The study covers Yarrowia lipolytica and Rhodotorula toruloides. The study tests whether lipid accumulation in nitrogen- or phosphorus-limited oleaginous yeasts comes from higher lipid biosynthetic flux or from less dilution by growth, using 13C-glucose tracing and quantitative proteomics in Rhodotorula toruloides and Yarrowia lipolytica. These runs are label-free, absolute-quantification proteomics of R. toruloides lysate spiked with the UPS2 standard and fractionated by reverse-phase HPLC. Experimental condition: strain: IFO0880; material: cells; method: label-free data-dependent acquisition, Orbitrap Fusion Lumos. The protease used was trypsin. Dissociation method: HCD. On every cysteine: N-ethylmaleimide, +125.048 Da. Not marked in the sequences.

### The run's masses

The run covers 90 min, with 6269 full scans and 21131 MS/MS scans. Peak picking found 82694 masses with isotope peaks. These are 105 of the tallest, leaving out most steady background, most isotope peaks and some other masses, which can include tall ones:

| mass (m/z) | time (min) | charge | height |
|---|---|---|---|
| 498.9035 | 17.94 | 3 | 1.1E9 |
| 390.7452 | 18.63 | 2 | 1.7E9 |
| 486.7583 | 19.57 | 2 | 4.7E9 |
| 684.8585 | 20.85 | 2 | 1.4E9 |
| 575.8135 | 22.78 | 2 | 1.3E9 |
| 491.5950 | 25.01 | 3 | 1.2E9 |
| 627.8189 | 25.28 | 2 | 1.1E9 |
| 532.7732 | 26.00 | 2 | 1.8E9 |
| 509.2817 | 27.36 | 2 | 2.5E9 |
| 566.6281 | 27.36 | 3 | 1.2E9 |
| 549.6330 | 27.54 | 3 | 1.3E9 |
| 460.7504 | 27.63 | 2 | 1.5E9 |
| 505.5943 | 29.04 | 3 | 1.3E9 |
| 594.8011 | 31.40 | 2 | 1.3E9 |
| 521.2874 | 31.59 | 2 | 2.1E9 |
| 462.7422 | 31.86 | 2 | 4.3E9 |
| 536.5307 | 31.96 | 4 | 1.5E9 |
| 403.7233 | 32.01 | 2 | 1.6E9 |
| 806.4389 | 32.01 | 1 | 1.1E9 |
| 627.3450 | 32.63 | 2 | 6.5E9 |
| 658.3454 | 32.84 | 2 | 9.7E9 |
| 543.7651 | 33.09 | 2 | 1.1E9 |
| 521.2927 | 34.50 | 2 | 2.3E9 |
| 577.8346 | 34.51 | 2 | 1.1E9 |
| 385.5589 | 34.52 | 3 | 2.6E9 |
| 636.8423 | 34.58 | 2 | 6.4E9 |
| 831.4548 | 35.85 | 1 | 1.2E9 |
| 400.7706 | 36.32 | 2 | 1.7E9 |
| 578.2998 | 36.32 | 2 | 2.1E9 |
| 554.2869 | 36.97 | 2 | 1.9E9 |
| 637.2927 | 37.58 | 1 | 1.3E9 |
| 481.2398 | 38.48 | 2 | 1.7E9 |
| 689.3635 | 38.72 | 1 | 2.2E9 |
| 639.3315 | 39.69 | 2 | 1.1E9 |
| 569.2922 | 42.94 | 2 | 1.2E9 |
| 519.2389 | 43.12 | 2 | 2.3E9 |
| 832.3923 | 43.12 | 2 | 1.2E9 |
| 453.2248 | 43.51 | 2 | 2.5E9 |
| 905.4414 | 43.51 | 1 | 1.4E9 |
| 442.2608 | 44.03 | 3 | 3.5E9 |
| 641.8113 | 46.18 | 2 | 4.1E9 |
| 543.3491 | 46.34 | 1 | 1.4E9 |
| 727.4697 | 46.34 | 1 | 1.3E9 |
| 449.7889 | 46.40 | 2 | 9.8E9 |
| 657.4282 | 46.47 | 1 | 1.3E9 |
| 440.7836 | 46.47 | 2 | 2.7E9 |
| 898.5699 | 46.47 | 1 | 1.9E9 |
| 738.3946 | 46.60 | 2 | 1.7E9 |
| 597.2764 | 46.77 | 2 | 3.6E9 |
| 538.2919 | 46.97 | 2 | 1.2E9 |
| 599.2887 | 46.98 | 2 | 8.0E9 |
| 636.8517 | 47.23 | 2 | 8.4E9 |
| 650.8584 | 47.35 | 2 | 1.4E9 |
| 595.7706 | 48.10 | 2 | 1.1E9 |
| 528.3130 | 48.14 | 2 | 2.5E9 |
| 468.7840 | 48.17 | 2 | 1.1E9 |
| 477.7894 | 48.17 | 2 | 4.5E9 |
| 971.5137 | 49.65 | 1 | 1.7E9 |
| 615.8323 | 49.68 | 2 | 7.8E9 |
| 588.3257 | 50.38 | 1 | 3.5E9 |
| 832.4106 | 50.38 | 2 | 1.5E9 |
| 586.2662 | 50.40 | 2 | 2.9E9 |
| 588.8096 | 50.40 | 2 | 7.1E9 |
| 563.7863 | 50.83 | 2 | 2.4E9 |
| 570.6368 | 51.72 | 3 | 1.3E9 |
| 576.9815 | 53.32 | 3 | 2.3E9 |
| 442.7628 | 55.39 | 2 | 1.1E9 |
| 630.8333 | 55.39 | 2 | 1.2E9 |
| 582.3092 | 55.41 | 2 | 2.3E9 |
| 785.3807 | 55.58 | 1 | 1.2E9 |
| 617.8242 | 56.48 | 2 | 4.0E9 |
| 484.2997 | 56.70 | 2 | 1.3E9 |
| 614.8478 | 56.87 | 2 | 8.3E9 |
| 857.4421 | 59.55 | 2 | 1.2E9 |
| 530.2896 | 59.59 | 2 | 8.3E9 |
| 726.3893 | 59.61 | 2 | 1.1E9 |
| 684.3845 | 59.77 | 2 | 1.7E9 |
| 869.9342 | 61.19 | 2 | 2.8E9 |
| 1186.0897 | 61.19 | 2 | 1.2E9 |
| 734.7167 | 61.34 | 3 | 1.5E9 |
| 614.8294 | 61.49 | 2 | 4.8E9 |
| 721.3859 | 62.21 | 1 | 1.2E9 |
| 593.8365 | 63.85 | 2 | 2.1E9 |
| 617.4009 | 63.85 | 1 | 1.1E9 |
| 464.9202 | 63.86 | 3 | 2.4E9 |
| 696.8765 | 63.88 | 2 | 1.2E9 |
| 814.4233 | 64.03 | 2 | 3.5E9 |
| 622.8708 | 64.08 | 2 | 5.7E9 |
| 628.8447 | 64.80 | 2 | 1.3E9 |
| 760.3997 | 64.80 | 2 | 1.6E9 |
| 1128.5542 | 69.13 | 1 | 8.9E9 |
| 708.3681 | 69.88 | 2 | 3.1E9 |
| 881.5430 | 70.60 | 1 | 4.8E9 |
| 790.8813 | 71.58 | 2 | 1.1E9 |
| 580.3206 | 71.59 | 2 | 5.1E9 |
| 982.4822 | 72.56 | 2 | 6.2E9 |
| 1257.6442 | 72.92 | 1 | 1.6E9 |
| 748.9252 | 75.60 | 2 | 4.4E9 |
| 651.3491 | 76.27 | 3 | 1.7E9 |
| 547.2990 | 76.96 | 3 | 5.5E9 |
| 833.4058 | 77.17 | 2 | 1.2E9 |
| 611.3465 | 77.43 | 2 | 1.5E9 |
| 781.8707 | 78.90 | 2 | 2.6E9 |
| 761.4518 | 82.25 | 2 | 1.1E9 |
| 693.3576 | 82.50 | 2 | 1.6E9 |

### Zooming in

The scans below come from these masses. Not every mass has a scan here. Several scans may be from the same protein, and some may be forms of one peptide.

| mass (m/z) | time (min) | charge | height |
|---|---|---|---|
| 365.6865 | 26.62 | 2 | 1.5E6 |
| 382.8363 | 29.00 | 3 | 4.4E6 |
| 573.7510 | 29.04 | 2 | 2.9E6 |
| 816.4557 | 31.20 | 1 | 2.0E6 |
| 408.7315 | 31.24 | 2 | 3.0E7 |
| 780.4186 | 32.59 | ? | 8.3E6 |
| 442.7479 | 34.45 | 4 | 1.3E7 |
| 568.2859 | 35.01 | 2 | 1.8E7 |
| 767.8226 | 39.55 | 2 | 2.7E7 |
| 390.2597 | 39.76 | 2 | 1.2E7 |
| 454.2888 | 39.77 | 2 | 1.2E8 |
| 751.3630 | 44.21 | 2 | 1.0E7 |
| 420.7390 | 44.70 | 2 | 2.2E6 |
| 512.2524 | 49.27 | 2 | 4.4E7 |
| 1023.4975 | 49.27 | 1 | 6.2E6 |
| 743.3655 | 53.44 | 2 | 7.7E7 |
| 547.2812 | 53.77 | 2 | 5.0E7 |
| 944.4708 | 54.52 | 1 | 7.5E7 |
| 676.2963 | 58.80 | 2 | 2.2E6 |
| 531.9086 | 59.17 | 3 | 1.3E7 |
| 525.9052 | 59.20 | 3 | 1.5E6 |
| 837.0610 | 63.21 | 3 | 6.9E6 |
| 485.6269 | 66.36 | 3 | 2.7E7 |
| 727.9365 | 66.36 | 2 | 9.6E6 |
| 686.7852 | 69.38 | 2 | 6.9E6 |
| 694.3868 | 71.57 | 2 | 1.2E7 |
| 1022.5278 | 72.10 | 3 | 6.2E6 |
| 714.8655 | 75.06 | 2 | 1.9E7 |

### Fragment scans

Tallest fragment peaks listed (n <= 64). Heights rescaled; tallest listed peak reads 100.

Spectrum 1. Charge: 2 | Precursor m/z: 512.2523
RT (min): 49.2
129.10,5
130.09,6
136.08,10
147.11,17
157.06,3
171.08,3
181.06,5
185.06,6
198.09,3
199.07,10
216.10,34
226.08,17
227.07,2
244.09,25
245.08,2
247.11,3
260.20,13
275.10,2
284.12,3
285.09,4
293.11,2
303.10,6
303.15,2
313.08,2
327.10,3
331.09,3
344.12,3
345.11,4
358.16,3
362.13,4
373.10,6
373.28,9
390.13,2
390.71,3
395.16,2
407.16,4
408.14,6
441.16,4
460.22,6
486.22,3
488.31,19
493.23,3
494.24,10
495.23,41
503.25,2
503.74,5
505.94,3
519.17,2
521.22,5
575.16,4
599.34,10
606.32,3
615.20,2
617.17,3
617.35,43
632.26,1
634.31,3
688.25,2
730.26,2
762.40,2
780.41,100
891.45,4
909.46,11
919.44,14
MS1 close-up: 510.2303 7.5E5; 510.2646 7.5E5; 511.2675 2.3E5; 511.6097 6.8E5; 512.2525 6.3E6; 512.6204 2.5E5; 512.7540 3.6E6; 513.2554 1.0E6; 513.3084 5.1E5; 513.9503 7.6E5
Best hit: NEYEDLLK, almost certain, 99%
Protein: RHTO0S07e08042g1_1 (RHTO0S_07e08042g, A0A061B616)
Ion assignments:
129.10,5 y1-H2O
130.09,6 y1-NH3
136.08,10 immonium Y
147.11,17 y1
157.06,3 ?
171.08,3 ?
181.06,5 ?
185.06,6 ?
198.09,3 ?
199.07,10 ?
216.10,34 a2
226.08,17 b2-H2O
227.07,2 b2-NH3
244.09,25 b2
245.08,2 internal-ED
247.11,3 ?
260.20,13 y2
275.10,2 internal-EY-H2O
284.12,3 ?
285.09,4 ?
293.11,2 internal-EY
303.10,6 ?
303.15,2 ?
313.08,2 ?
327.10,3 ?
331.09,3 ?
344.12,3 ?
345.11,4 ?
358.16,3 internal-EDL
362.13,4 ?
373.10,6 ?
373.28,9 y3
390.13,2 b3-NH3
390.71,3 y6++
395.16,2 ?
407.16,4 b3
408.14,6 internal-YED
441.16,4 ?
460.22,6 ?
486.22,3 ?
488.31,19 y4
493.23,3 ?
494.24,10 ?
495.23,41 ?
503.25,2 prec-H2O++
503.74,5 prec-NH3++
505.94,3 ?
519.17,2 b4-NH3
521.22,5 internal-YEDL
575.16,4 ?
599.34,10 y5-H2O
606.32,3 ?
615.20,2 ?
617.17,3 ?
617.35,43 y5
632.26,1 ?
634.31,3 ?
688.25,2 ?
730.26,2 ?
762.40,2 y6-H2O
780.41,100 y6
891.45,4 y7-H2O
909.46,11 y7
919.44,14 ?

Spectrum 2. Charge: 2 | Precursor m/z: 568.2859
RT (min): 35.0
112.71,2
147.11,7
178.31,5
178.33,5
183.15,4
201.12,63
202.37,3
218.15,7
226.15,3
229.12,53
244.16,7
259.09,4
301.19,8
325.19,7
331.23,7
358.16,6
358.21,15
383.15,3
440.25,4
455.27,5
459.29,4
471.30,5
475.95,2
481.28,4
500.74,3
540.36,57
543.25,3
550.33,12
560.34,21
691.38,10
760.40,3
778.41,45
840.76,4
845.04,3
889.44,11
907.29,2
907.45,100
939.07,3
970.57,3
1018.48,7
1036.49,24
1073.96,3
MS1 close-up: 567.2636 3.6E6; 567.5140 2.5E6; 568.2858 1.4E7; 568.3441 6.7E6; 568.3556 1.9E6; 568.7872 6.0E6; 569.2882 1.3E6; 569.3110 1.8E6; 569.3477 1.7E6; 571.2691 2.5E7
Best hit: VEESMTQLAK, almost certain, 99%
Protein: RHTO0S07e08042g1_1 (RHTO0S_07e08042g, A0A061B616)
Ion assignments:
112.71,2 ?
147.11,7 y1
178.31,5 ?
178.33,5 ?
183.15,4 ?
201.12,63 a2
202.37,3 ?
218.15,7 y2
226.15,3 ?
229.12,53 b2
244.16,7 ?
259.09,4 internal-EE
301.19,8 ?
325.19,7 ?
331.23,7 y3
358.16,6 b3
358.21,15 ?
383.15,3 ?
440.25,4 ?
455.27,5 ?
459.29,4 y4
471.30,5 ?
475.95,2 ?
481.28,4 ?
500.74,3 ?
540.36,57 ?
543.25,3 ?
550.33,12 ?
560.34,21 y5
691.38,10 y6
760.40,3 y7-H2O
778.41,45 y7
840.76,4 ?
845.04,3 ?
889.44,11 y8-H2O
907.29,2 ?
907.45,100 y8
939.07,3 ?
970.57,3 ?
1018.48,7 y9-H2O
1036.49,24 y9
1073.96,3 ?

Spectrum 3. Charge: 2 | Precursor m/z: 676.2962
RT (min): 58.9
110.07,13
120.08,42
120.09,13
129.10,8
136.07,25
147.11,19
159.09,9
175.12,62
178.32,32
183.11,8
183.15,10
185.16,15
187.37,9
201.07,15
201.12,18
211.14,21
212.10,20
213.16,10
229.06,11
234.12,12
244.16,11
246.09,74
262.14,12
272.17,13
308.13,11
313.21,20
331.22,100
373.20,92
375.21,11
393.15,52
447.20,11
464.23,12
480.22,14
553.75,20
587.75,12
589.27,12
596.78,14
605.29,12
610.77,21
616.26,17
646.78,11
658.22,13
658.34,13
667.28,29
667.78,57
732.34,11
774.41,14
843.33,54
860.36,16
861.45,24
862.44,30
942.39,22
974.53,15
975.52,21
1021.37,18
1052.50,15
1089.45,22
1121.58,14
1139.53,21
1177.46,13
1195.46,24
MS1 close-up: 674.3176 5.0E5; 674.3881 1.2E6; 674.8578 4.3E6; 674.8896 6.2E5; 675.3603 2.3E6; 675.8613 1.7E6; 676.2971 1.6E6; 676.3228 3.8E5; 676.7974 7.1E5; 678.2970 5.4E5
Best hit: MNFVGECDRR, almost certain, 99%
Protein: RHTO0S07e08042g1_1 (RHTO0S_07e08042g, A0A061B616)
Ion assignments:
110.07,13 ?
120.08,42 immonium F
120.09,13 ?
129.10,8 ?
136.07,25 ?
147.11,19 ?
159.09,9 ?
175.12,62 y1
178.32,32 ?
183.11,8 ?
183.15,10 ?
185.16,15 ?
187.37,9 ?
201.07,15 ?
201.12,18 ?
211.14,21 ?
212.10,20 ?
213.16,10 ?
229.06,11 b2-NH3
234.12,12 ?
244.16,11 ?
246.09,74 b2
262.14,12 ?
272.17,13 ?
308.13,11 ?
313.21,20 y2-H2O
331.22,100 y2
373.20,92 ?
375.21,11 ?
393.15,52 b3
447.20,11 ?
464.23,12 ?
480.22,14 y7++
553.75,20 y8++
587.75,12 ?
589.27,12 ?
596.78,14 ?
605.29,12 ?
610.77,21 y9++
616.26,17 ?
646.78,11 ?
658.22,13 ?
658.34,13 ?
667.28,29 prec-H2O++
667.78,57 prec-NH3++
732.34,11 ?
774.41,14 ?
843.33,54 y6-NH3
860.36,16 y6
861.45,24 ?
862.44,30 ?
942.39,22 y7-NH3
974.53,15 ?
975.52,21 ?
1021.37,18 b8
1052.50,15 ?
1089.45,22 y8-NH3
1121.58,14 ?
1139.53,21 ?
1177.46,13 b9
1195.46,24 ?

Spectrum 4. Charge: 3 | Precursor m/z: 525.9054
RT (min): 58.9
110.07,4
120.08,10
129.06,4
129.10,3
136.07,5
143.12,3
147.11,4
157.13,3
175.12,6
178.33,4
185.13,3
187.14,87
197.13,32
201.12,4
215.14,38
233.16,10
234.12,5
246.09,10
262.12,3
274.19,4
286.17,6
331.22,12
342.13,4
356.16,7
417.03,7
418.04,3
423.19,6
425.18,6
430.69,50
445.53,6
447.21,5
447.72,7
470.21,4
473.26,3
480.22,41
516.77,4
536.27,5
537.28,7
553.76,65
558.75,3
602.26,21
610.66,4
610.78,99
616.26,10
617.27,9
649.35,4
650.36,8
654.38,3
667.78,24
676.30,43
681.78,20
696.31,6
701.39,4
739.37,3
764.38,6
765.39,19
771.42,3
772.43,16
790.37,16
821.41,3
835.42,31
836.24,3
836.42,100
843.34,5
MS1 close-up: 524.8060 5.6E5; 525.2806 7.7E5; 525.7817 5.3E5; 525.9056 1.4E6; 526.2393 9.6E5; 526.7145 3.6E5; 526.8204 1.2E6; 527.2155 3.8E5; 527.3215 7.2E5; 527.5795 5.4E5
Relative to scan 3, the neutral mass is about 224.12 Da heavier. The peaks in common include that scan's y1, y2, y7++, y8++ and y9++. Moved by the same mass: scan 3's b2 to 470.21 (b4 here), b3 to 617.27 (b5 here).
Best hit: [-18.0106]-EIMNFVGECDRR, more likely than not, 75%
Protein: RHTO0S07e08042g1_1 (RHTO0S_07e08042g, A0A061B616), if the peptide is right
Ion assignments:
110.07,4 ?
120.08,10 immonium F
129.06,4 ?
129.10,3 ?
136.07,5 ?
143.12,3 ?
147.11,4 ?
157.13,3 ?
175.12,6 y1
178.33,4 ?
185.13,3 ?
187.14,87 ?
197.13,32 a2
201.12,4 ?
215.14,38 ?
233.16,10 ?
234.12,5 internal-NF-CO
246.09,10 internal-MN
262.12,3 internal-NF
274.19,4 ?
286.17,6 ?
331.22,12 y2
342.13,4 ?
356.16,7 b3
417.03,7 ?
418.04,3 ?
423.19,6 ?
425.18,6 ?
430.69,50 y6++
445.53,6 ?
447.21,5 ?
447.72,7 ?
470.21,4 b4
473.26,3 ?
480.22,41 y7++
516.77,4 ?
536.27,5 ?
537.28,7 ?
553.76,65 y8++
558.75,3 ?
602.26,21 y9-NH3++
610.66,4 ?
610.78,99 y9++
616.26,10 ?
617.27,9 b5
649.35,4 ?
650.36,8 ?
654.38,3 ?
667.78,24 y10-NH3++
676.30,43 y10++
681.78,20 ?
696.31,6 ?
701.39,4 ?
739.37,3 ?
764.38,6 ?
765.39,19 ?
771.42,3 ?
772.43,16 ?
790.37,16 ?
821.41,3 ?
835.42,31 ?
836.24,3 ?
836.42,100 ?
843.34,5 y6-NH3

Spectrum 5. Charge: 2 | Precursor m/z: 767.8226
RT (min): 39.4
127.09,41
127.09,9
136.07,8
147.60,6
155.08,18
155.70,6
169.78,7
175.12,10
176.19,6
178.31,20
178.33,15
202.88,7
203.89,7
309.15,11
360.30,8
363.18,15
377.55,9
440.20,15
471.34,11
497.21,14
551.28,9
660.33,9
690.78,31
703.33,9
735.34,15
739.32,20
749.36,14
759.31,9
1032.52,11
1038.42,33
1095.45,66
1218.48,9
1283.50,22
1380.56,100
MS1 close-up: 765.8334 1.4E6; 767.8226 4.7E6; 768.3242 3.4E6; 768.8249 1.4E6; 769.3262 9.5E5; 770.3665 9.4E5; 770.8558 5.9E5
Best hit: GPPGMGPGQYDDGMR, highly likely, 95%
Protein: BY PROTMAP: gi|342319728|gb|EGU11675.1| Proteasome subunit alpha type [Rhodotorula glutinis ATCC 204091] (FGENESH: predicted gene_6.402, A0A0K3CCZ4)
Ion assignments:
127.09,41 a2
127.09,9 ?
136.07,8 immonium Y
147.60,6 ?
155.08,18 b2
155.70,6 ?
169.78,7 ?
175.12,10 y1
176.19,6 ?
178.31,20 ?
178.33,15 ?
202.88,7 ?
203.89,7 ?
309.15,11 b4
360.30,8 ?
363.18,15 y3
377.55,9 ?
440.20,15 b5
471.34,11 ?
497.21,14 b6
551.28,9 ?
660.33,9 ?
690.78,31 y13++
703.33,9 ?
735.34,15 ?
739.32,20 y14++
749.36,14 ?
759.31,9 prec-NH3++
1032.52,11 ?
1038.42,33 y9
1095.45,66 y10
1218.48,9 ?
1283.50,22 y12
1380.56,100 y13

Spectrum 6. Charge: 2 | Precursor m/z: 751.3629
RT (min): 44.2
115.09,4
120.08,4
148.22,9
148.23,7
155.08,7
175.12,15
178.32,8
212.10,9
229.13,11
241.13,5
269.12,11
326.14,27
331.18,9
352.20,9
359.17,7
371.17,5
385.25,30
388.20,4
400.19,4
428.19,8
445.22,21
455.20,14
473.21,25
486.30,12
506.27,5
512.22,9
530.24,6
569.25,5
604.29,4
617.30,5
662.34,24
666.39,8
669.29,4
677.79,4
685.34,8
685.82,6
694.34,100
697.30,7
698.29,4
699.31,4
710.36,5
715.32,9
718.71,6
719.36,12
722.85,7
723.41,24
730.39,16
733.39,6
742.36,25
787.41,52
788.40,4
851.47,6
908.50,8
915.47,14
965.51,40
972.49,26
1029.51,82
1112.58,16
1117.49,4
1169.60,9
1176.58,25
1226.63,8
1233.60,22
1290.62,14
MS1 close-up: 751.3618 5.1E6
Best hit: GGPGGFGGQGPM[+15.9949]TPLR, almost certain, 99%
Protein: BY PROTMAP: gi|342319728|gb|EGU11675.1| Proteasome subunit alpha type [Rhodotorula glutinis ATCC 204091] (FGENESH: predicted gene_6.402, A0A0K3CCZ4)
Ion assignments:
115.09,4 ?
120.08,4 immonium F
148.22,9 ?
148.23,7 ?
155.08,7 internal-GP
175.12,15 y1
178.32,8 ?
212.10,9 b3
229.13,11 ?
241.13,5 a4
269.12,11 b4
326.14,27 b5
331.18,9 ?
352.20,9 ?
359.17,7 internal-PGGF
371.17,5 ?
385.25,30 y3
388.20,4 ?
400.19,4 ?
428.19,8 ?
445.22,21 a6
455.20,14 b6-H2O
473.21,25 b6
486.30,12 y4
506.27,5 ?
512.22,9 b7-H2O
530.24,6 b7
569.25,5 b8-H2O
604.29,4 ?
617.30,5 y12++
662.34,24 y14-CH4SO++
666.39,8 y6-CH4SO
669.29,4 ?
677.79,4 ?
685.34,8 y14-H2O++
685.82,6 y14-NH3++
694.34,100 y14++
697.30,7 b9-H2O
698.29,4 b9-NH3
699.31,4 ?
710.36,5 ?
715.32,9 b9
718.71,6 ?
719.36,12 prec-CH4SO++
722.85,7 y15++
723.41,24 y7-CH4SO
730.39,16 y6
733.39,6 ?
742.36,25 prec-H2O++
787.41,52 y7
788.40,4 ?
851.47,6 y8-CH4SO
908.50,8 y9-CH4SO
915.47,14 y8
965.51,40 y10-CH4SO
972.49,26 y9
1029.51,82 y10
1112.58,16 y11-CH4SO
1117.49,4 ?
1169.60,9 y12-CH4SO
1176.58,25 y11
1226.63,8 y13-CH4SO
1233.60,22 y12
1290.62,14 y13

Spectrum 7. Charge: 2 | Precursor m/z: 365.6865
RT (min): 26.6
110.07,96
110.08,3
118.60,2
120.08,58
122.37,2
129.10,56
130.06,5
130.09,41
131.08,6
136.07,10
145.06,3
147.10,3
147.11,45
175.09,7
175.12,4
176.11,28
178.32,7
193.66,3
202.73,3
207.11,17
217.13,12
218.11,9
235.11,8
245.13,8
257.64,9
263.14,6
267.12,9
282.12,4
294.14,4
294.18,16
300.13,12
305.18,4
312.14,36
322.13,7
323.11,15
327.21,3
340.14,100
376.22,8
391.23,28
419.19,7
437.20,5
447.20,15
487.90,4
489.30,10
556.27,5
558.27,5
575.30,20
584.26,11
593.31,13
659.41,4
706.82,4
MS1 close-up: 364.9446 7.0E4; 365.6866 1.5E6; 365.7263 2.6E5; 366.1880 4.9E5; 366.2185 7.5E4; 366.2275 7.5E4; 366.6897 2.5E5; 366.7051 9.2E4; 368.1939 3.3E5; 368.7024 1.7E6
Best hit: no confident match

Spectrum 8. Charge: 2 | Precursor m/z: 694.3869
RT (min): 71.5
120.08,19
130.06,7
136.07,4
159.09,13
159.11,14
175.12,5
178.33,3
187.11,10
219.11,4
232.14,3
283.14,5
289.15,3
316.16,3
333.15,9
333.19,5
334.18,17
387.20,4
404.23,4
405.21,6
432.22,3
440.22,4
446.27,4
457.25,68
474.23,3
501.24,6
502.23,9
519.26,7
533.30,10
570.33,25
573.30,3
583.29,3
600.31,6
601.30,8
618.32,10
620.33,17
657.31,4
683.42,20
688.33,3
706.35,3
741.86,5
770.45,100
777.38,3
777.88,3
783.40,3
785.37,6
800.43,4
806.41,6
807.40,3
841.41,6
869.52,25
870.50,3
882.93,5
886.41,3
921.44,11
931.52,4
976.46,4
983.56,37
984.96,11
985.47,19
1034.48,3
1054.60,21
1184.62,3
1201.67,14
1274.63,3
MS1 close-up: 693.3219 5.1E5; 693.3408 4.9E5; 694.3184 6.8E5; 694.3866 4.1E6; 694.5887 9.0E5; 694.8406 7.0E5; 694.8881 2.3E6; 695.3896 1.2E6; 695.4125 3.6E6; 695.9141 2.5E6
Best hit: SVFANVSLLPQGR, almost certain, 99%
Protein: Protein HGH1 homolog (FGENESH: predicted gene_2.451, A0A0K3CE18)
Ion assignments:
120.08,19 immonium F
130.06,7 ?
136.07,4 ?
159.09,13 ?
159.11,14 a2
175.12,5 y1
178.33,3 ?
187.11,10 b2
219.11,4 internal-FA
232.14,3 y2
283.14,5 internal-PQG
289.15,3 ?
316.16,3 b3-H2O
333.15,9 internal-FAN
333.19,5 ?
334.18,17 b3
387.20,4 b4-H2O
404.23,4 ?
405.21,6 b4
432.22,3 internal-VFAN
440.22,4 y4-NH3
446.27,4 ?
457.25,68 y4
474.23,3 ?
501.24,6 b5-H2O
502.23,9 b5-NH3
519.26,7 b5
533.30,10 ?
570.33,25 y5
573.30,3 ?
583.29,3 ?
600.31,6 b6-H2O
601.30,8 b6-NH3
618.32,10 b6
620.33,17 ?
657.31,4 ?
683.42,20 y6
688.33,3 b7-NH3
706.35,3 ?
741.86,5 ?
770.45,100 y7
777.38,3 ?
777.88,3 ?
783.40,3 ?
785.37,6 ?
800.43,4 b8-H2O
806.41,6 ?
807.40,3 ?
841.41,6 ?
869.52,25 y8
870.50,3 ?
882.93,5 ?
886.41,3 ?
921.44,11 ?
931.52,4 b9
976.46,4 ?
983.56,37 y9
984.96,11 ?
985.47,19 ?
1034.48,3 ?
1054.60,21 y10
1184.62,3 ?
1201.67,14 y11
1274.63,3 ?

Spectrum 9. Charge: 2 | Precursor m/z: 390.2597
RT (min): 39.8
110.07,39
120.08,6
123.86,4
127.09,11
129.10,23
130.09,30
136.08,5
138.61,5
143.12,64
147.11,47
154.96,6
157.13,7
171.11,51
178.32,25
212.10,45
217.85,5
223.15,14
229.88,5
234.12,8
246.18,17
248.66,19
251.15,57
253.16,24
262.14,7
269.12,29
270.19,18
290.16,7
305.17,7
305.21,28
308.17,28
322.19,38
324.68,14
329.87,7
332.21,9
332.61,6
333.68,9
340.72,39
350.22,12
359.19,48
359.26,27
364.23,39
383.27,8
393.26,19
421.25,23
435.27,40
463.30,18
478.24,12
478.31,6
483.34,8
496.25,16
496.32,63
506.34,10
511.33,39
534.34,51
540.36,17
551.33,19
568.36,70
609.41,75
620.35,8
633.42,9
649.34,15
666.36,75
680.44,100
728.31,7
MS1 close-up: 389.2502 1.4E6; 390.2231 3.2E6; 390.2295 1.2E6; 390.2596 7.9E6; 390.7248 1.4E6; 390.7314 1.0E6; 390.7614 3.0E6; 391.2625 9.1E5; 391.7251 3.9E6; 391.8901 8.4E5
Best hit: VAIHLVK, almost certain, 99%
Protein: Ubiquilin (AAT19DRAFT_15914, A0A2T0A562)
Ion assignments:
110.07,39 immonium H
120.08,6 ?
123.86,4 ?
127.09,11 ?
129.10,23 y1-H2O
130.09,30 y1-NH3
136.08,5 ?
138.61,5 ?
143.12,64 a2
147.11,47 y1
154.96,6 ?
157.13,7 ?
171.11,51 b2
178.32,25 ?
212.10,45 ?
217.85,5 ?
223.15,14 internal-IH-CO
229.88,5 ?
234.12,8 ?
246.18,17 y2
248.66,19 y4++
251.15,57 internal-IH
253.16,24 ?
262.14,7 ?
269.12,29 ?
270.19,18 ?
290.16,7 ?
305.17,7 ?
305.21,28 y5++
308.17,28 ?
322.19,38 internal-AIH
324.68,14 ?
329.87,7 ?
332.21,9 y6-NH3++
332.61,6 ?
333.68,9 ?
340.72,39 y6++
350.22,12 internal-HLV
359.19,48 ?
359.26,27 y3
364.23,39 internal-IHL
383.27,8 ?
393.26,19 a4
421.25,23 b4
435.27,40 internal-AIHL
463.30,18 internal-IHLV
478.24,12 ?
478.31,6 y4-H2O
483.34,8 ?
496.25,16 ?
496.32,63 y4
506.34,10 a5
511.33,39 ?
534.34,51 b5
540.36,17 ?
551.33,19 ?
568.36,70 ?
609.41,75 y5
620.35,8 ?
633.42,9 b6
649.34,15 ?
666.36,75 ?
680.44,100 y6
728.31,7 ?

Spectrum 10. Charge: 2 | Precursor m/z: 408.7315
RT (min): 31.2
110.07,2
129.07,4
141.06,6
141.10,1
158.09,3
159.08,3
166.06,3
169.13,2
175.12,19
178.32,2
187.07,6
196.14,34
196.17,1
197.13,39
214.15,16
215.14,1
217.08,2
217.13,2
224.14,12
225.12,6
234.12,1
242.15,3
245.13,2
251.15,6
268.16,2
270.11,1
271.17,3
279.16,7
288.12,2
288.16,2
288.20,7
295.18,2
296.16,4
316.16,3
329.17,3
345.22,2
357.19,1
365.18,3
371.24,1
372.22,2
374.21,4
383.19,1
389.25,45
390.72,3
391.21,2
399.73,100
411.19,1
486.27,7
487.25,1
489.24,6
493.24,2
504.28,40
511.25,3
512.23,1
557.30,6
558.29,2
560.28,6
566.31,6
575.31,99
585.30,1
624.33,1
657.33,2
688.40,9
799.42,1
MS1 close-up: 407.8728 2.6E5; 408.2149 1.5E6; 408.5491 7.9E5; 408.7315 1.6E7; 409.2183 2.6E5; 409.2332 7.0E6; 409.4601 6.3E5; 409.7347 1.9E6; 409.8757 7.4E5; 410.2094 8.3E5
Best hit: QLADTLR, almost certain, 99%
Protein: DNA-directed RNA polymerase subunit beta (FGENESH: predicted gene_2.542, A0A0K3CA30)
Ion assignments:
110.07,2 ?
129.07,4 ?
141.06,6 ?
141.10,1 ?
158.09,3 y1-NH3
159.08,3 internal-AD-CO
166.06,3 ?
169.13,2 ?
175.12,19 y1
178.32,2 ?
187.07,6 internal-AD
196.14,34 ?
196.17,1 ?
197.13,39 internal-TL-H2O
214.15,16 a2
215.14,1 internal-TL
217.08,2 internal-DT
217.13,2 ?
224.14,12 b2-H2O
225.12,6 b2-NH3
234.12,1 ?
242.15,3 b2
245.13,2 ?
251.15,6 ?
268.16,2 ?
270.11,1 internal-ADT-H2O
271.17,3 y2-NH3
279.16,7 y5-H2O++
288.12,2 internal-ADT
288.16,2 y5++
288.20,7 y2
295.18,2 b3-H2O
296.16,4 b3-NH3
316.16,3 ?
329.17,3 ?
345.22,2 ?
357.19,1 ?
365.18,3 ?
371.24,1 y3-H2O
372.22,2 y3-NH3
374.21,4 ?
383.19,1 ?
389.25,45 y3
390.72,3 ?
391.21,2 ?
399.73,100 prec-H2O++
411.19,1 b4-NH3
486.27,7 y4-H2O
487.25,1 y4-NH3
489.24,6 ?
493.24,2 ?
504.28,40 y4
511.25,3 b5-H2O
512.23,1 b5-NH3
557.30,6 y5-H2O
558.29,2 y5-NH3
560.28,6 ?
566.31,6 ?
575.31,99 y5
585.30,1 ?
624.33,1 b6-H2O
657.33,2 ?
688.40,9 y6
799.42,1 ?

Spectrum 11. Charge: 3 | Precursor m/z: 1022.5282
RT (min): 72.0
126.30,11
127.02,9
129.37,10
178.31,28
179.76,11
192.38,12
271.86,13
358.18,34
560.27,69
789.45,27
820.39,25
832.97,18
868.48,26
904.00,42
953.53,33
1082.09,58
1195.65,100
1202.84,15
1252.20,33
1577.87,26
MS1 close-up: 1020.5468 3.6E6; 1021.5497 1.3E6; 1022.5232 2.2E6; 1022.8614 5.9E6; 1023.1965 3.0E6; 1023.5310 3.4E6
Best hit: ASSSDDLGGIQEVAASPSPLVLQSGRPDIAK, highly likely, 90%
Protein: FAD-binding FR-type domain-containing protein (FGENESH: predicted gene_17.199, A0A0K3CSH5)
Ion assignments:
126.30,11 ?
127.02,9 ?
129.37,10 ?
178.31,28 ?
179.76,11 ?
192.38,12 ?
271.86,13 ?
358.18,34 ?
560.27,69 ?
789.45,27 y15++
820.39,25 ?
832.97,18 y16++
868.48,26 y17++
904.00,42 y18++
953.53,33 y19++
1082.09,58 y21++
1195.65,100 y24++
1202.84,15 ?
1252.20,33 y25++
1577.87,26 ?

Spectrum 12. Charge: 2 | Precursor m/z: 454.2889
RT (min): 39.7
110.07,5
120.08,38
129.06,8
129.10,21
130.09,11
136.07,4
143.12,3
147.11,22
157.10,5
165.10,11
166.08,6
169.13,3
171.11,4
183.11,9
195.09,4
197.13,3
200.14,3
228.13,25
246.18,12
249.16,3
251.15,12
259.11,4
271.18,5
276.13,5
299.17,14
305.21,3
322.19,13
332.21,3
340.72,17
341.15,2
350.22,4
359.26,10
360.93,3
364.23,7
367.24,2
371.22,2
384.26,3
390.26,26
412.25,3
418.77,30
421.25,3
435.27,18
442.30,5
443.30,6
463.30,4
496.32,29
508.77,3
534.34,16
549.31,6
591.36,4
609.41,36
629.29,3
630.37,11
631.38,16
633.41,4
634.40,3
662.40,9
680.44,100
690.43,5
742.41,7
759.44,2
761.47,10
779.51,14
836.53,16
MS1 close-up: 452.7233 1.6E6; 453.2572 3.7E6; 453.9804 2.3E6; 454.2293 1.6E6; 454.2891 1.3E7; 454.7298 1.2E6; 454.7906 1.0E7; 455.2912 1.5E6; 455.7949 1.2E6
Against scan 9, this peptide measures about 128.06 Da heavier. The two peak together, so the shorter may have broken off the longer in the ion source. Shared peaks include scan 9's y1, y2, y3, y4, y5, y5++, y6 and y6++. Shifted by that mass: that scan's b2 to 299.17 (b4 here), b4 to 549.31 (b6 here), b5 to 662.40 (b7 here), b6 to 761.47 (b8 here).
Best hit: AGVAIHLVK, almost certain, 99%
Protein: Ubiquilin (AAT19DRAFT_15914, A0A2T0A562)
Ion assignments:
110.07,5 immonium H
120.08,38 ?
129.06,8 b2
129.10,21 y1-H2O
130.09,11 y1-NH3
136.07,4 ?
143.12,3 internal-VA-CO
147.11,22 y1
157.10,5 internal-GV
165.10,11 ?
166.08,6 ?
169.13,3 ?
171.11,4 internal-VA
183.11,9 ?
195.09,4 ?
197.13,3 ?
200.14,3 a3
228.13,25 b3
246.18,12 y2
249.16,3 ?
251.15,12 internal-IH
259.11,4 ?
271.18,5 a4
276.13,5 ?
299.17,14 b4
305.21,3 y5++
322.19,13 internal-AIH
332.21,3 ?
340.72,17 y6++
341.15,2 ?
350.22,4 internal-HLV
359.26,10 y3
360.93,3 ?
364.23,7 internal-IHL
367.24,2 ?
371.22,2 ?
384.26,3 a5
390.26,26 y7++
412.25,3 b5
418.77,30 y8++
421.25,3 internal-VAIH
435.27,18 internal-AIHL
442.30,5 ?
443.30,6 ?
463.30,4 internal-IHLV
496.32,29 y4
508.77,3 ?
534.34,16 ?
549.31,6 b6
591.36,4 ?
609.41,36 y5
629.29,3 ?
630.37,11 ?
631.38,16 ?
633.41,4 ?
634.40,3 a7
662.40,9 b7
680.44,100 y6
690.43,5 ?
742.41,7 ?
759.44,2 ?
761.47,10 b8
779.51,14 y7
836.53,16 y8

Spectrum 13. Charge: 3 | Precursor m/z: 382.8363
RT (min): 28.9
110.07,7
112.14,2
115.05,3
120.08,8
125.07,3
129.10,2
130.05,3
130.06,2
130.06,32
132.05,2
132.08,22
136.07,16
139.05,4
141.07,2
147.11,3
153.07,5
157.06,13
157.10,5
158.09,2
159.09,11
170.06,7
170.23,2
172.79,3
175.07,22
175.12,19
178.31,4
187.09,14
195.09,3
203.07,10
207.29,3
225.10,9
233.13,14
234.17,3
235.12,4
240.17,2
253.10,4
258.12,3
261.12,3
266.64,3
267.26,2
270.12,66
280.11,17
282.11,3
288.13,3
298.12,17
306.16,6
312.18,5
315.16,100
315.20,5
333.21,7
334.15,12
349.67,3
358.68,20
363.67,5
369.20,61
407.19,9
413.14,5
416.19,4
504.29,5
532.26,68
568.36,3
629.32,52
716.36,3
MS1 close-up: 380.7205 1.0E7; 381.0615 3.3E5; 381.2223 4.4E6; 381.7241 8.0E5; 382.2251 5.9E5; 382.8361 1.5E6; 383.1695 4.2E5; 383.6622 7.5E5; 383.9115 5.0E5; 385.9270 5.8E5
Best hit: EWDSPYGHR, almost certain, 99%
Protein: mRNA cap guanine-N(7) methyltransferase (RHTO0S_07e02322g, A0A061AY99)
Ion assignments:
110.07,7 immonium H
112.14,2 ?
115.05,3 ?
120.08,8 ?
125.07,3 ?
129.10,2 ?
130.05,3 ?
130.06,2 ?
130.06,32 ?
132.05,2 ?
132.08,22 ?
136.07,16 immonium Y
139.05,4 ?
141.07,2 ?
147.11,3 ?
153.07,5 ?
157.06,13 ?
157.10,5 ?
158.09,2 y1-NH3
159.09,11 immonium W
170.06,7 ?
170.23,2 ?
172.79,3 ?
175.07,22 internal-DS-CO
175.12,19 y1
178.31,4 ?
187.09,14 ?
195.09,3 internal-GH
203.07,10 internal-DS
207.29,3 ?
225.10,9 ?
233.13,14 internal-PY-CO
234.17,3 ?
235.12,4 ?
240.17,2 ?
253.10,4 ?
258.12,3 y4-NH3++
261.12,3 internal-PY
266.64,3 y4++
267.26,2 ?
270.12,66 ?
280.11,17 ?
282.11,3 ?
288.13,3 a2
298.12,17 b2-H2O
306.16,6 ?
312.18,5 y2
315.16,100 y5++
315.20,5 ?
333.21,7 ?
334.15,12 ?
349.67,3 y6-H2O++
358.68,20 y6++
363.67,5 ?
369.20,61 y3
407.19,9 y7-H2O++
413.14,5 b3-H2O
416.19,4 y7++
504.29,5 ?
532.26,68 y4
568.36,3 ?
629.32,52 y5
716.36,3 y6

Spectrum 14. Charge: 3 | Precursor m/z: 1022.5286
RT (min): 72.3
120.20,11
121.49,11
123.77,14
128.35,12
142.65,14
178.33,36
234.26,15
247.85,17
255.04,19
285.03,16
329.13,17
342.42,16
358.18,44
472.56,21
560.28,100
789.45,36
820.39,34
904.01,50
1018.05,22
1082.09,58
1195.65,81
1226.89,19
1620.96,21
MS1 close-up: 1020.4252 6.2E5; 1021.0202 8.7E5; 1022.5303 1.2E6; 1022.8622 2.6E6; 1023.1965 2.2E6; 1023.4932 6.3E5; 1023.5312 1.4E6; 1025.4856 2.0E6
The same precursor as scan 11 and at about the same time. The peaks in common include scan 11's y15++, y18++, y21++ and y24++.
Best hit: ASSSDDLGGIQEVAASPSPLVLQSGRPDIAK, about even, 60%
Protein: FAD-binding FR-type domain-containing protein (FGENESH: predicted gene_17.199, A0A0K3CSH5), if the peptide is right
Ion assignments:
120.20,11 ?
121.49,11 ?
123.77,14 ?
128.35,12 ?
142.65,14 ?
178.33,36 ?
234.26,15 ?
247.85,17 ?
255.04,19 ?
285.03,16 ?
329.13,17 ?
342.42,16 ?
358.18,44 ?
472.56,21 ?
560.28,100 ?
789.45,36 y15++
820.39,34 ?
904.01,50 y18++
1018.05,22 y20++
1082.09,58 y21++
1195.65,81 y24++
1226.89,19 ?
1620.96,21 ?

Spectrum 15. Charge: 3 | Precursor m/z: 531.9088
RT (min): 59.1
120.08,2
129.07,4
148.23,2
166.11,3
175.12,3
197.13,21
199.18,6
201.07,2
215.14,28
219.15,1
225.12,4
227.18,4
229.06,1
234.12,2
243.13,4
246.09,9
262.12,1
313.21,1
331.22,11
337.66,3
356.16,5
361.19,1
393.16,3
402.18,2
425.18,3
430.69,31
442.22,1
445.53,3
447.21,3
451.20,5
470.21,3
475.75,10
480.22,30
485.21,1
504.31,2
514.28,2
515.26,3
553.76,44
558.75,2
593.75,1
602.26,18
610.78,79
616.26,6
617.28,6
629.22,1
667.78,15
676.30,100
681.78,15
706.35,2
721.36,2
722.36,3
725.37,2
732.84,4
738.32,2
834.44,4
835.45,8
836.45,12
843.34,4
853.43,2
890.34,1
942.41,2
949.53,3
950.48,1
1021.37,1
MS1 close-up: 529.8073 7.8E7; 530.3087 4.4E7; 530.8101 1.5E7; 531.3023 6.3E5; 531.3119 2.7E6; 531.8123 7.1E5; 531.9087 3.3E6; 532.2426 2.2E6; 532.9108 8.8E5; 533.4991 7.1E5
Compared with scan 3, this peptide measures about 242.13 Da heavier. Shared peaks include scan 3's y1, y2, y7++, y8++ and y9++.
Best hit: EIMNFVGECDRR, almost certain, 99%
Protein: RHTO0S07e08042g1_1 (RHTO0S_07e08042g, A0A061B616)
Ion assignments:
120.08,2 immonium F
129.07,4 ?
148.23,2 ?
166.11,3 y2++
175.12,3 y1
197.13,21 ?
199.18,6 ?
201.07,2 ?
215.14,28 a2
219.15,1 ?
225.12,4 b2-H2O
227.18,4 ?
229.06,1 ?
234.12,2 internal-NF-CO
243.13,4 b2
246.09,9 internal-MN
262.12,1 internal-NF
313.21,1 y2-H2O
331.22,11 y2
337.66,3 y4++
356.16,5 b3-H2O
361.19,1 internal-NFV
393.16,3 internal-MNF
402.18,2 y5++
425.18,3 ?
430.69,31 y6++
442.22,1 ?
445.53,3 ?
447.21,3 ?
451.20,5 y10+++
470.21,3 b4-H2O
475.75,10 ?
480.22,30 y7++
485.21,1 ?
504.31,2 ?
514.28,2 ?
515.26,3 ?
553.76,44 y8++
558.75,2 ?
593.75,1 ?
602.26,18 y9-NH3++
610.78,79 y9++
616.26,6 ?
617.28,6 b5-H2O
629.22,1 ?
667.78,15 y10-NH3++
676.30,100 y10++
681.78,15 ?
706.35,2 ?
721.36,2 ?
722.36,3 ?
725.37,2 ?
732.84,4 y11++
738.32,2 ?
834.44,4 ?
835.45,8 ?
836.45,12 ?
843.34,4 y6-NH3
853.43,2 ?
890.34,1 ?
942.41,2 y7-NH3
949.53,3 ?
950.48,1 ?
1021.37,1 ?

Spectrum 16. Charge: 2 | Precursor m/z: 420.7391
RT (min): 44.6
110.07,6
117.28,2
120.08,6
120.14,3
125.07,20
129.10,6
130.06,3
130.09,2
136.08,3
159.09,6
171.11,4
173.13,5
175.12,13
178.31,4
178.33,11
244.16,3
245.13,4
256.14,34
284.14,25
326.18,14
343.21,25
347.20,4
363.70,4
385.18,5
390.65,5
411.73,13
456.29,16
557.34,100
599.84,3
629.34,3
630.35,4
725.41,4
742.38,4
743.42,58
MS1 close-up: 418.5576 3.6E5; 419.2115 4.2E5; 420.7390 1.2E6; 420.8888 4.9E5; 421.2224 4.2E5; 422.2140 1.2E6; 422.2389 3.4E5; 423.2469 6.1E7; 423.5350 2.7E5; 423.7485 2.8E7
Best hit: PWTIPAR, almost certain, 99%
Protein: mannan endo-1,4-beta-mannosidase (FGENESH: predicted gene_7.227, A0A0K3CLA4)
Ion assignments:
110.07,6 ?
117.28,2 ?
120.08,6 ?
120.14,3 ?
125.07,20 ?
129.10,6 ?
130.06,3 ?
130.09,2 ?
136.08,3 ?
159.09,6 immonium W
171.11,4 ?
173.13,5 ?
175.12,13 y1
178.31,4 ?
178.33,11 ?
244.16,3 ?
245.13,4 ?
256.14,34 a2
284.14,25 b2
326.18,14 y3-NH3
343.21,25 y3
347.20,4 ?
363.70,4 y6-NH3++
385.18,5 b3
390.65,5 ?
411.73,13 prec-H2O++
456.29,16 y4
557.34,100 y5
599.84,3 ?
629.34,3 ?
630.35,4 ?
725.41,4 y6-H2O
742.38,4 ?
743.42,58 y6

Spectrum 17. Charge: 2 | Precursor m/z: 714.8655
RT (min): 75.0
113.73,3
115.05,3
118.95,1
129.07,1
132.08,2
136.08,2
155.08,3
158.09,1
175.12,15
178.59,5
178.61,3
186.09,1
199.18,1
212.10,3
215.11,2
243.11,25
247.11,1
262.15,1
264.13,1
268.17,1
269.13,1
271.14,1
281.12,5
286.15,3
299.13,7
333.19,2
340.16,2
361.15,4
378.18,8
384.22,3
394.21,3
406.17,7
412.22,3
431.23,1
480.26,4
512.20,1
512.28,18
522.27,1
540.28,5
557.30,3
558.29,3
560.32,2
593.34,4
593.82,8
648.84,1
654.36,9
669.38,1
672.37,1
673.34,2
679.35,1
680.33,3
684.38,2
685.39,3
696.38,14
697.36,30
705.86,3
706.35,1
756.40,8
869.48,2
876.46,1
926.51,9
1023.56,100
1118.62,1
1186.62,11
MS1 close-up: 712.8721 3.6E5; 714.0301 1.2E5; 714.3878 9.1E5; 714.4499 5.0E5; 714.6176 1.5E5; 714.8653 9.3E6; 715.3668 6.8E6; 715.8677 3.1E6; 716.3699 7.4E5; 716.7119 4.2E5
Best hit: GGQYPGLYLFASR, almost certain, 99%
Protein: DNA-directed RNA polymerase subunit beta (FGENESH: predicted gene_2.542, A0A0K3CA30)
Ion assignments:
113.73,3 ?
115.05,3 b2
118.95,1 ?
129.07,1 ?
132.08,2 ?
136.08,2 immonium Y
155.08,3 internal-PG
158.09,1 y1-NH3
175.12,15 y1
178.59,5 ?
178.61,3 ?
186.09,1 internal-GQ
199.18,1 ?
212.10,3 ?
215.11,2 a3
243.11,25 b3
247.11,1 ?
262.15,1 y2
264.13,1 ?
268.17,1 internal-PGL
269.13,1 ?
271.14,1 ?
281.12,5 ?
286.15,3 ?
299.13,7 ?
333.19,2 y3
340.16,2 ?
361.15,4 ?
378.18,8 a4
384.22,3 ?
394.21,3 ?
406.17,7 b4
412.22,3 ?
431.23,1 internal-YPGL
480.26,4 y4
512.20,1 ?
512.28,18 y9++
522.27,1 ?
540.28,5 ?
557.30,3 ?
558.29,3 ?
560.32,2 ?
593.34,4 y5
593.82,8 y10++
648.84,1 y11-H2O++
654.36,9 ?
669.38,1 ?
672.37,1 ?
673.34,2 ?
679.35,1 ?
680.33,3 ?
684.38,2 ?
685.39,3 ?
696.38,14 ?
697.36,30 ?
705.86,3 prec-H2O++
706.35,1 prec-NH3++
756.40,8 y6
869.48,2 ?
876.46,1 ?
926.51,9 y8
1023.56,100 y9
1118.62,1 ?
1186.62,11 y10

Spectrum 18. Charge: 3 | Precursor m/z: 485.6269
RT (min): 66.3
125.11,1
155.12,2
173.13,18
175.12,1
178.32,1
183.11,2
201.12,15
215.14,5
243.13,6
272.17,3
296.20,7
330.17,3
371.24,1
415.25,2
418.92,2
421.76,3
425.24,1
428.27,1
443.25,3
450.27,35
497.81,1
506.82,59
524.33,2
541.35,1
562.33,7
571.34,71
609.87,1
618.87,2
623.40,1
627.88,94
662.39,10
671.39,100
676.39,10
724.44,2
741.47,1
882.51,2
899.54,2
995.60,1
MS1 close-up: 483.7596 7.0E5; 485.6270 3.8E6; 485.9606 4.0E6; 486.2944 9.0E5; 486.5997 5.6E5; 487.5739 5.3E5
Best hit: LSLELGTTVLRPR, almost certain, 99%
Protein: RHTO0S01e03444g1_1 (RHTO0S_01e03444g, A0A061ADI5)
Ion assignments:
125.11,1 ?
155.12,2 ?
173.13,18 a2
175.12,1 y1
178.32,1 ?
183.11,2 b2-H2O
201.12,15 b2
215.14,5 internal-LE-CO
243.13,6 internal-LE
272.17,3 y2
296.20,7 b3-H2O
330.17,3 internal-SLE
371.24,1 y6++
415.25,2 a4
418.92,2 y11+++
421.76,3 y7++
425.24,1 b4-H2O
428.27,1 y3
443.25,3 b4
450.27,35 y8++
497.81,1 y9-H2O++
506.82,59 y9++
524.33,2 y4-NH3
541.35,1 y4
562.33,7 y10-H2O++
571.34,71 y10++
609.87,1 ?
618.87,2 y11-H2O++
623.40,1 y5-NH3
627.88,94 y11++
662.39,10 y12-H2O++
671.39,100 y12++
676.39,10 ?
724.44,2 y6-NH3
741.47,1 y6
882.51,2 y8-NH3
899.54,2 y8
995.60,1 y9-NH3

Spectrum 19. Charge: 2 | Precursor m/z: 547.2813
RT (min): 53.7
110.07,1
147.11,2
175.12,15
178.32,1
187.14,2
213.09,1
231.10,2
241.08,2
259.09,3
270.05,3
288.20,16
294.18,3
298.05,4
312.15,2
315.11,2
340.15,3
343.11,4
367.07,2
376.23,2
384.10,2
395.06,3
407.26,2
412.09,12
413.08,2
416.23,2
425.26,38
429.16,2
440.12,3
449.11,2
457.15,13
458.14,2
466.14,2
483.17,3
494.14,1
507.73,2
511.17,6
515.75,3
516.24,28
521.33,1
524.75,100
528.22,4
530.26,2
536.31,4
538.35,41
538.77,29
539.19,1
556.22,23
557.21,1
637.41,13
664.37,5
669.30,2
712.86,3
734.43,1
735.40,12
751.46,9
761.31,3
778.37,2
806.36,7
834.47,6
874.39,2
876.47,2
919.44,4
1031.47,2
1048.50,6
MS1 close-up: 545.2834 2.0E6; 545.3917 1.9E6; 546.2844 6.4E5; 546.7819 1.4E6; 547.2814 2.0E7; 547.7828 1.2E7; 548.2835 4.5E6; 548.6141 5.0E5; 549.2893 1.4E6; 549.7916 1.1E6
Best hit: CNNVLHIR, almost certain, 99%
Protein: Sm protein F (Rt10032_c09g3951, A0A511KKE5)
Ion assignments:
110.07,1 immonium H
147.11,2 ?
175.12,15 y1
178.32,1 ?
187.14,2 ?
213.09,1 ?
231.10,2 ?
241.08,2 ?
259.09,3 ?
270.05,3 ?
288.20,16 y2
294.18,3 ?
298.05,4 ?
312.15,2 ?
315.11,2 a2
340.15,3 ?
343.11,4 b2
367.07,2 ?
376.23,2 y6++
384.10,2 ?
395.06,3 ?
407.26,2 ?
412.09,12 ?
413.08,2 ?
416.23,2 ?
425.26,38 y3
429.16,2 a3
440.12,3 b3-NH3
449.11,2 ?
457.15,13 b3
458.14,2 ?
466.14,2 ?
483.17,3 ?
494.14,1 ?
507.73,2 ?
511.17,6 ?
515.75,3 ?
516.24,28 ?
521.33,1 ?
524.75,100 ?
528.22,4 a4
530.26,2 ?
536.31,4 ?
538.35,41 y4
538.77,29 prec-NH3++
539.19,1 b4-NH3
556.22,23 b4
557.21,1 ?
637.41,13 y5
664.37,5 ?
669.30,2 b5
712.86,3 ?
734.43,1 y6-NH3
735.40,12 ?
751.46,9 y6
761.31,3 ?
778.37,2 a6
806.36,7 b6
834.47,6 ?
874.39,2 ?
876.47,2 ?
919.44,4 b7
1031.47,2 ?
1048.50,6 ?

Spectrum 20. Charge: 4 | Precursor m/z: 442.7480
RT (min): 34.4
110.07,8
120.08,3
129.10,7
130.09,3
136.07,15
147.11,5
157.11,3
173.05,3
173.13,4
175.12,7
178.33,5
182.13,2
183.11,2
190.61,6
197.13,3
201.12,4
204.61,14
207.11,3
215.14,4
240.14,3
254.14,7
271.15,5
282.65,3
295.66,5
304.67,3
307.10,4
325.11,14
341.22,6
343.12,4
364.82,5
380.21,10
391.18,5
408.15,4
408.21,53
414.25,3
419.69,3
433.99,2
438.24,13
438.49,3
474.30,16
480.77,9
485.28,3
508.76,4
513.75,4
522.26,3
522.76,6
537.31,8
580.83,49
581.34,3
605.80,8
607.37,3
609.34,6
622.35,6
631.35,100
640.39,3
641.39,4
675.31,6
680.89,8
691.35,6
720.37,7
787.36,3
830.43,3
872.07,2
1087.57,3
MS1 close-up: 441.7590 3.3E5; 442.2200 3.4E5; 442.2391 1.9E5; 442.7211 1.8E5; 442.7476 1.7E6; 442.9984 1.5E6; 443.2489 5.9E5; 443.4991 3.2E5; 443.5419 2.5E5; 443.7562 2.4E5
Best hit: RNHVTSIIRPSFANR, almost certain, 99%
Protein: DNA-directed RNA polymerase subunit beta (FGENESH: predicted gene_2.542, A0A0K3CA30)
Ion assignments:
110.07,8 immonium H
120.08,3 immonium F
129.10,7 ?
130.09,3 ?
136.07,15 ?
147.11,5 ?
157.11,3 y1-H2O
173.05,3 ?
173.13,4 internal-VT-CO
175.12,7 y1
178.33,5 ?
182.13,2 ?
183.11,2 internal-VT-H2O
190.61,6 ?
197.13,3 ?
201.12,4 internal-VT
204.61,14 b3++
207.11,3 ?
215.14,4 ?
240.14,3 ?
254.14,7 b4++
271.15,5 b2
282.65,3 ?
295.66,5 b5-H2O++
304.67,3 b5++
307.10,4 ?
325.11,14 ?
341.22,6 ?
343.12,4 ?
364.82,5 ?
380.21,10 a3
391.18,5 b3-NH3
408.15,4 ?
408.21,53 b3
414.25,3 ?
419.69,3 ?
433.99,2 ?
438.24,13 prec-H2O++++
438.49,3 prec-NH3++++
474.30,16 ?
480.77,9 y8++
485.28,3 ?
508.76,4 ?
513.75,4 ?
522.26,3 ?
522.76,6 ?
537.31,8 y9++
580.83,49 y10++
581.34,3 ?
605.80,8 ?
607.37,3 ?
609.34,6 ?
622.35,6 b11-H2O++
631.35,100 b11++
640.39,3 ?
641.39,4 ?
675.31,6 ?
680.89,8 y12++
691.35,6 y6
720.37,7 ?
787.36,3 ?
830.43,3 y7-NH3
872.07,2 ?
1087.57,3 ?

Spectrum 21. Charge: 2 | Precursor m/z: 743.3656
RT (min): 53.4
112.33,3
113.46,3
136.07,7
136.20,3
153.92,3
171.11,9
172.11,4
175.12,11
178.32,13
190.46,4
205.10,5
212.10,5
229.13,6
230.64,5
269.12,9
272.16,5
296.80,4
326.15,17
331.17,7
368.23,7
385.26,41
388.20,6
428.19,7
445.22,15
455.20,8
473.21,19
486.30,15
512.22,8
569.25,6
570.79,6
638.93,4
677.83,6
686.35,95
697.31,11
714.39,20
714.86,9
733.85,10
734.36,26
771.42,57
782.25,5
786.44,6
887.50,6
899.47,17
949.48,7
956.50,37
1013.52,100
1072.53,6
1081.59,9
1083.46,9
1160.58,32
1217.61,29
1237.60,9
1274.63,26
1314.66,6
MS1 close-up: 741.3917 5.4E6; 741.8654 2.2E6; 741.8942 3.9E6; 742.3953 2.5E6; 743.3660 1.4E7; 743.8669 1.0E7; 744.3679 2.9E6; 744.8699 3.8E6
Relative to scan 6, the neutral mass is about 15.99 Da lighter. Recurring here: scan 6's b3, b4, b5, b6, y1, y3 and y4. Moved by the same mass: scan 6's y6 to 714.39, y7 to 771.42, y8 to 899.47, y9 to 956.50, y10 to 1013.52.
Best hit: GGPGGFGGQGPMTPLR, almost certain, 99%
Protein: BY PROTMAP: gi|342319728|gb|EGU11675.1| Proteasome subunit alpha type [Rhodotorula glutinis ATCC 204091] (FGENESH: predicted gene_6.402, A0A0K3CCZ4)
Ion assignments:
112.33,3 ?
113.46,3 ?
136.07,7 ?
136.20,3 ?
153.92,3 ?
171.11,9 ?
172.11,4 ?
175.12,11 y1
178.32,13 ?
190.46,4 ?
205.10,5 internal-GF
212.10,5 b3
229.13,6 ?
230.64,5 ?
269.12,9 b4
272.16,5 ?
296.80,4 ?
326.15,17 b5
331.17,7 ?
368.23,7 y3-NH3
385.26,41 y3
388.20,6 ?
428.19,7 ?
445.22,15 a6
455.20,8 b6-H2O
473.21,19 b6
486.30,15 y4
512.22,8 b7-H2O
569.25,6 ?
570.79,6 ?
638.93,4 ?
677.83,6 y14-NH3++
686.35,95 y14++
697.31,11 b9-H2O
714.39,20 y6
714.86,9 y15++
733.85,10 ?
734.36,26 prec-H2O++
771.42,57 y7
782.25,5 ?
786.44,6 ?
887.50,6 ?
899.47,17 y8
949.48,7 ?
956.50,37 y9
1013.52,100 y10
1072.53,6 ?
1081.59,9 ?
1083.46,9 b13-H2O
1160.58,32 y11
1217.61,29 y12
1237.60,9 ?
1274.63,26 y13
1314.66,6 ?

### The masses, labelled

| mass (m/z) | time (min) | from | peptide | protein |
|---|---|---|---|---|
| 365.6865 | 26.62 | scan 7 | no label | - |
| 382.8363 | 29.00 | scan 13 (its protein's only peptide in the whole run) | EWDSPYGHR | mRNA cap guanine-N(7) methyltransferase (A0A061AY99) (rests on one peptide) |
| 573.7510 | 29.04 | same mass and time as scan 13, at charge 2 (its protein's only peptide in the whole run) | EWDSPYGHR | mRNA cap guanine-N(7) methyltransferase (A0A061AY99) (rests on one peptide) |
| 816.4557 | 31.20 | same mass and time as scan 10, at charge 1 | QLADTLR | DNA-directed RNA polymerase subunit beta (A0A0K3CA30) |
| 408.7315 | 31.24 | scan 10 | QLADTLR | DNA-directed RNA polymerase subunit beta (A0A0K3CA30) |
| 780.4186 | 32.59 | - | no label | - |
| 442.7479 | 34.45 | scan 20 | RNHVTSIIRPSFANR | DNA-directed RNA polymerase subunit beta (A0A0K3CA30) |
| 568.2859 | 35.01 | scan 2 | VEESMTQLAK | RHTO0S07e08042g1_1 (A0A061B616) |
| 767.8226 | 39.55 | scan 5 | GPPGMGPGQYDDGMR | BY PROTMAP: gi|342319728|gb|EGU11675.1| Proteasome subunit alpha type [Rhodotorula glutinis ATCC 204091] (A0A0K3CCZ4) |
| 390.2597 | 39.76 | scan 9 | VAIHLVK | Ubiquilin (A0A2T0A562) |
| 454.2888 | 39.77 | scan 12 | AGVAIHLVK | Ubiquilin (A0A2T0A562) |
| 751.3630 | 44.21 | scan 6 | GGPGGFGGQGPM[+15.9949]TPLR | BY PROTMAP: gi|342319728|gb|EGU11675.1| Proteasome subunit alpha type [Rhodotorula glutinis ATCC 204091] (A0A0K3CCZ4) |
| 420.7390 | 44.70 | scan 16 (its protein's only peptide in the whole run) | PWTIPAR | mannan endo-1,4-beta-mannosidase (A0A0K3CLA4) (rests on one peptide) |
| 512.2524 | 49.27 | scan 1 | NEYEDLLK | RHTO0S07e08042g1_1 (A0A061B616) |
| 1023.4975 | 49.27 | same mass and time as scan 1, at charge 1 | NEYEDLLK | RHTO0S07e08042g1_1 (A0A061B616) |
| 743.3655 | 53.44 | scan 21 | GGPGGFGGQGPMTPLR | BY PROTMAP: gi|342319728|gb|EGU11675.1| Proteasome subunit alpha type [Rhodotorula glutinis ATCC 204091] (A0A0K3CCZ4) |
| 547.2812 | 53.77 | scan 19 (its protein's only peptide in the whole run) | CNNVLHIR | Sm protein F (A0A511KKE5) (rests on one peptide) |
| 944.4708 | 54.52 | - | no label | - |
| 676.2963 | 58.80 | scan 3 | MNFVGECDRR | RHTO0S07e08042g1_1 (A0A061B616) |
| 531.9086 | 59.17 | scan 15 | EIMNFVGECDRR | RHTO0S07e08042g1_1 (A0A061B616) |
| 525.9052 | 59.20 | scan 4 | [-18.0106]-EIMNFVGECDRR (uncertain) | RHTO0S07e08042g1_1 (A0A061B616), if the peptide is right |
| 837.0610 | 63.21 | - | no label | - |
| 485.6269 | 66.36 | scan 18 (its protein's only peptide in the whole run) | LSLELGTTVLRPR | RHTO0S01e03444g1_1 (A0A061ADI5) (rests on one peptide) |
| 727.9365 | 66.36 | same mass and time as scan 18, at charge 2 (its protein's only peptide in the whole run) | LSLELGTTVLRPR | RHTO0S01e03444g1_1 (A0A061ADI5) (rests on one peptide) |
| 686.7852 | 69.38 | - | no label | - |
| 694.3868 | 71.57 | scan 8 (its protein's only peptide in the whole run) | SVFANVSLLPQGR | Protein HGH1 homolog (A0A0K3CE18) (rests on one peptide) |
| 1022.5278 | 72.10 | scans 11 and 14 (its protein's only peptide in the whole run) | ASSSDDLGGIQEVAASPSPLVLQSGRPDIAK | FAD-binding FR-type domain-containing protein (A0A0K3CSH5) (rests on one peptide) |
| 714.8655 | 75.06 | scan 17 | GGQYPGLYLFASR | DNA-directed RNA polymerase subunit beta (A0A0K3CA30) |

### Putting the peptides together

- Scans 1, 2, 3 and 15: 4 peptides of RHTO0S07e08042g1_1 (RHTO0S_07e08042g, A0A061B616). These scans cover residues 69-76, 100-111 and 159-168 of its 440 residues. Scan 4 may belong here too.
- Scans 5, 6 and 21: 2 peptides of BY PROTMAP: gi|342319728|gb|EGU11675.1| Proteasome subunit alpha type [Rhodotorula glutinis ATCC 204091] (FGENESH: predicted gene_6.402, A0A0K3CCZ4). These scans cover residues 278-308 of its 1211 residues.
- Scans 9 and 12: 2 peptides of Ubiquilin (AAT19DRAFT_15914, A0A2T0A562). These scans cover residues 104-112 of its 406 residues.
- Scans 10, 17 and 20: 3 peptides of DNA-directed RNA polymerase subunit beta (FGENESH: predicted gene_2.542, A0A0K3CA30). These scans cover residues 229-243, 618-624 and 648-660 of its 1235 residues.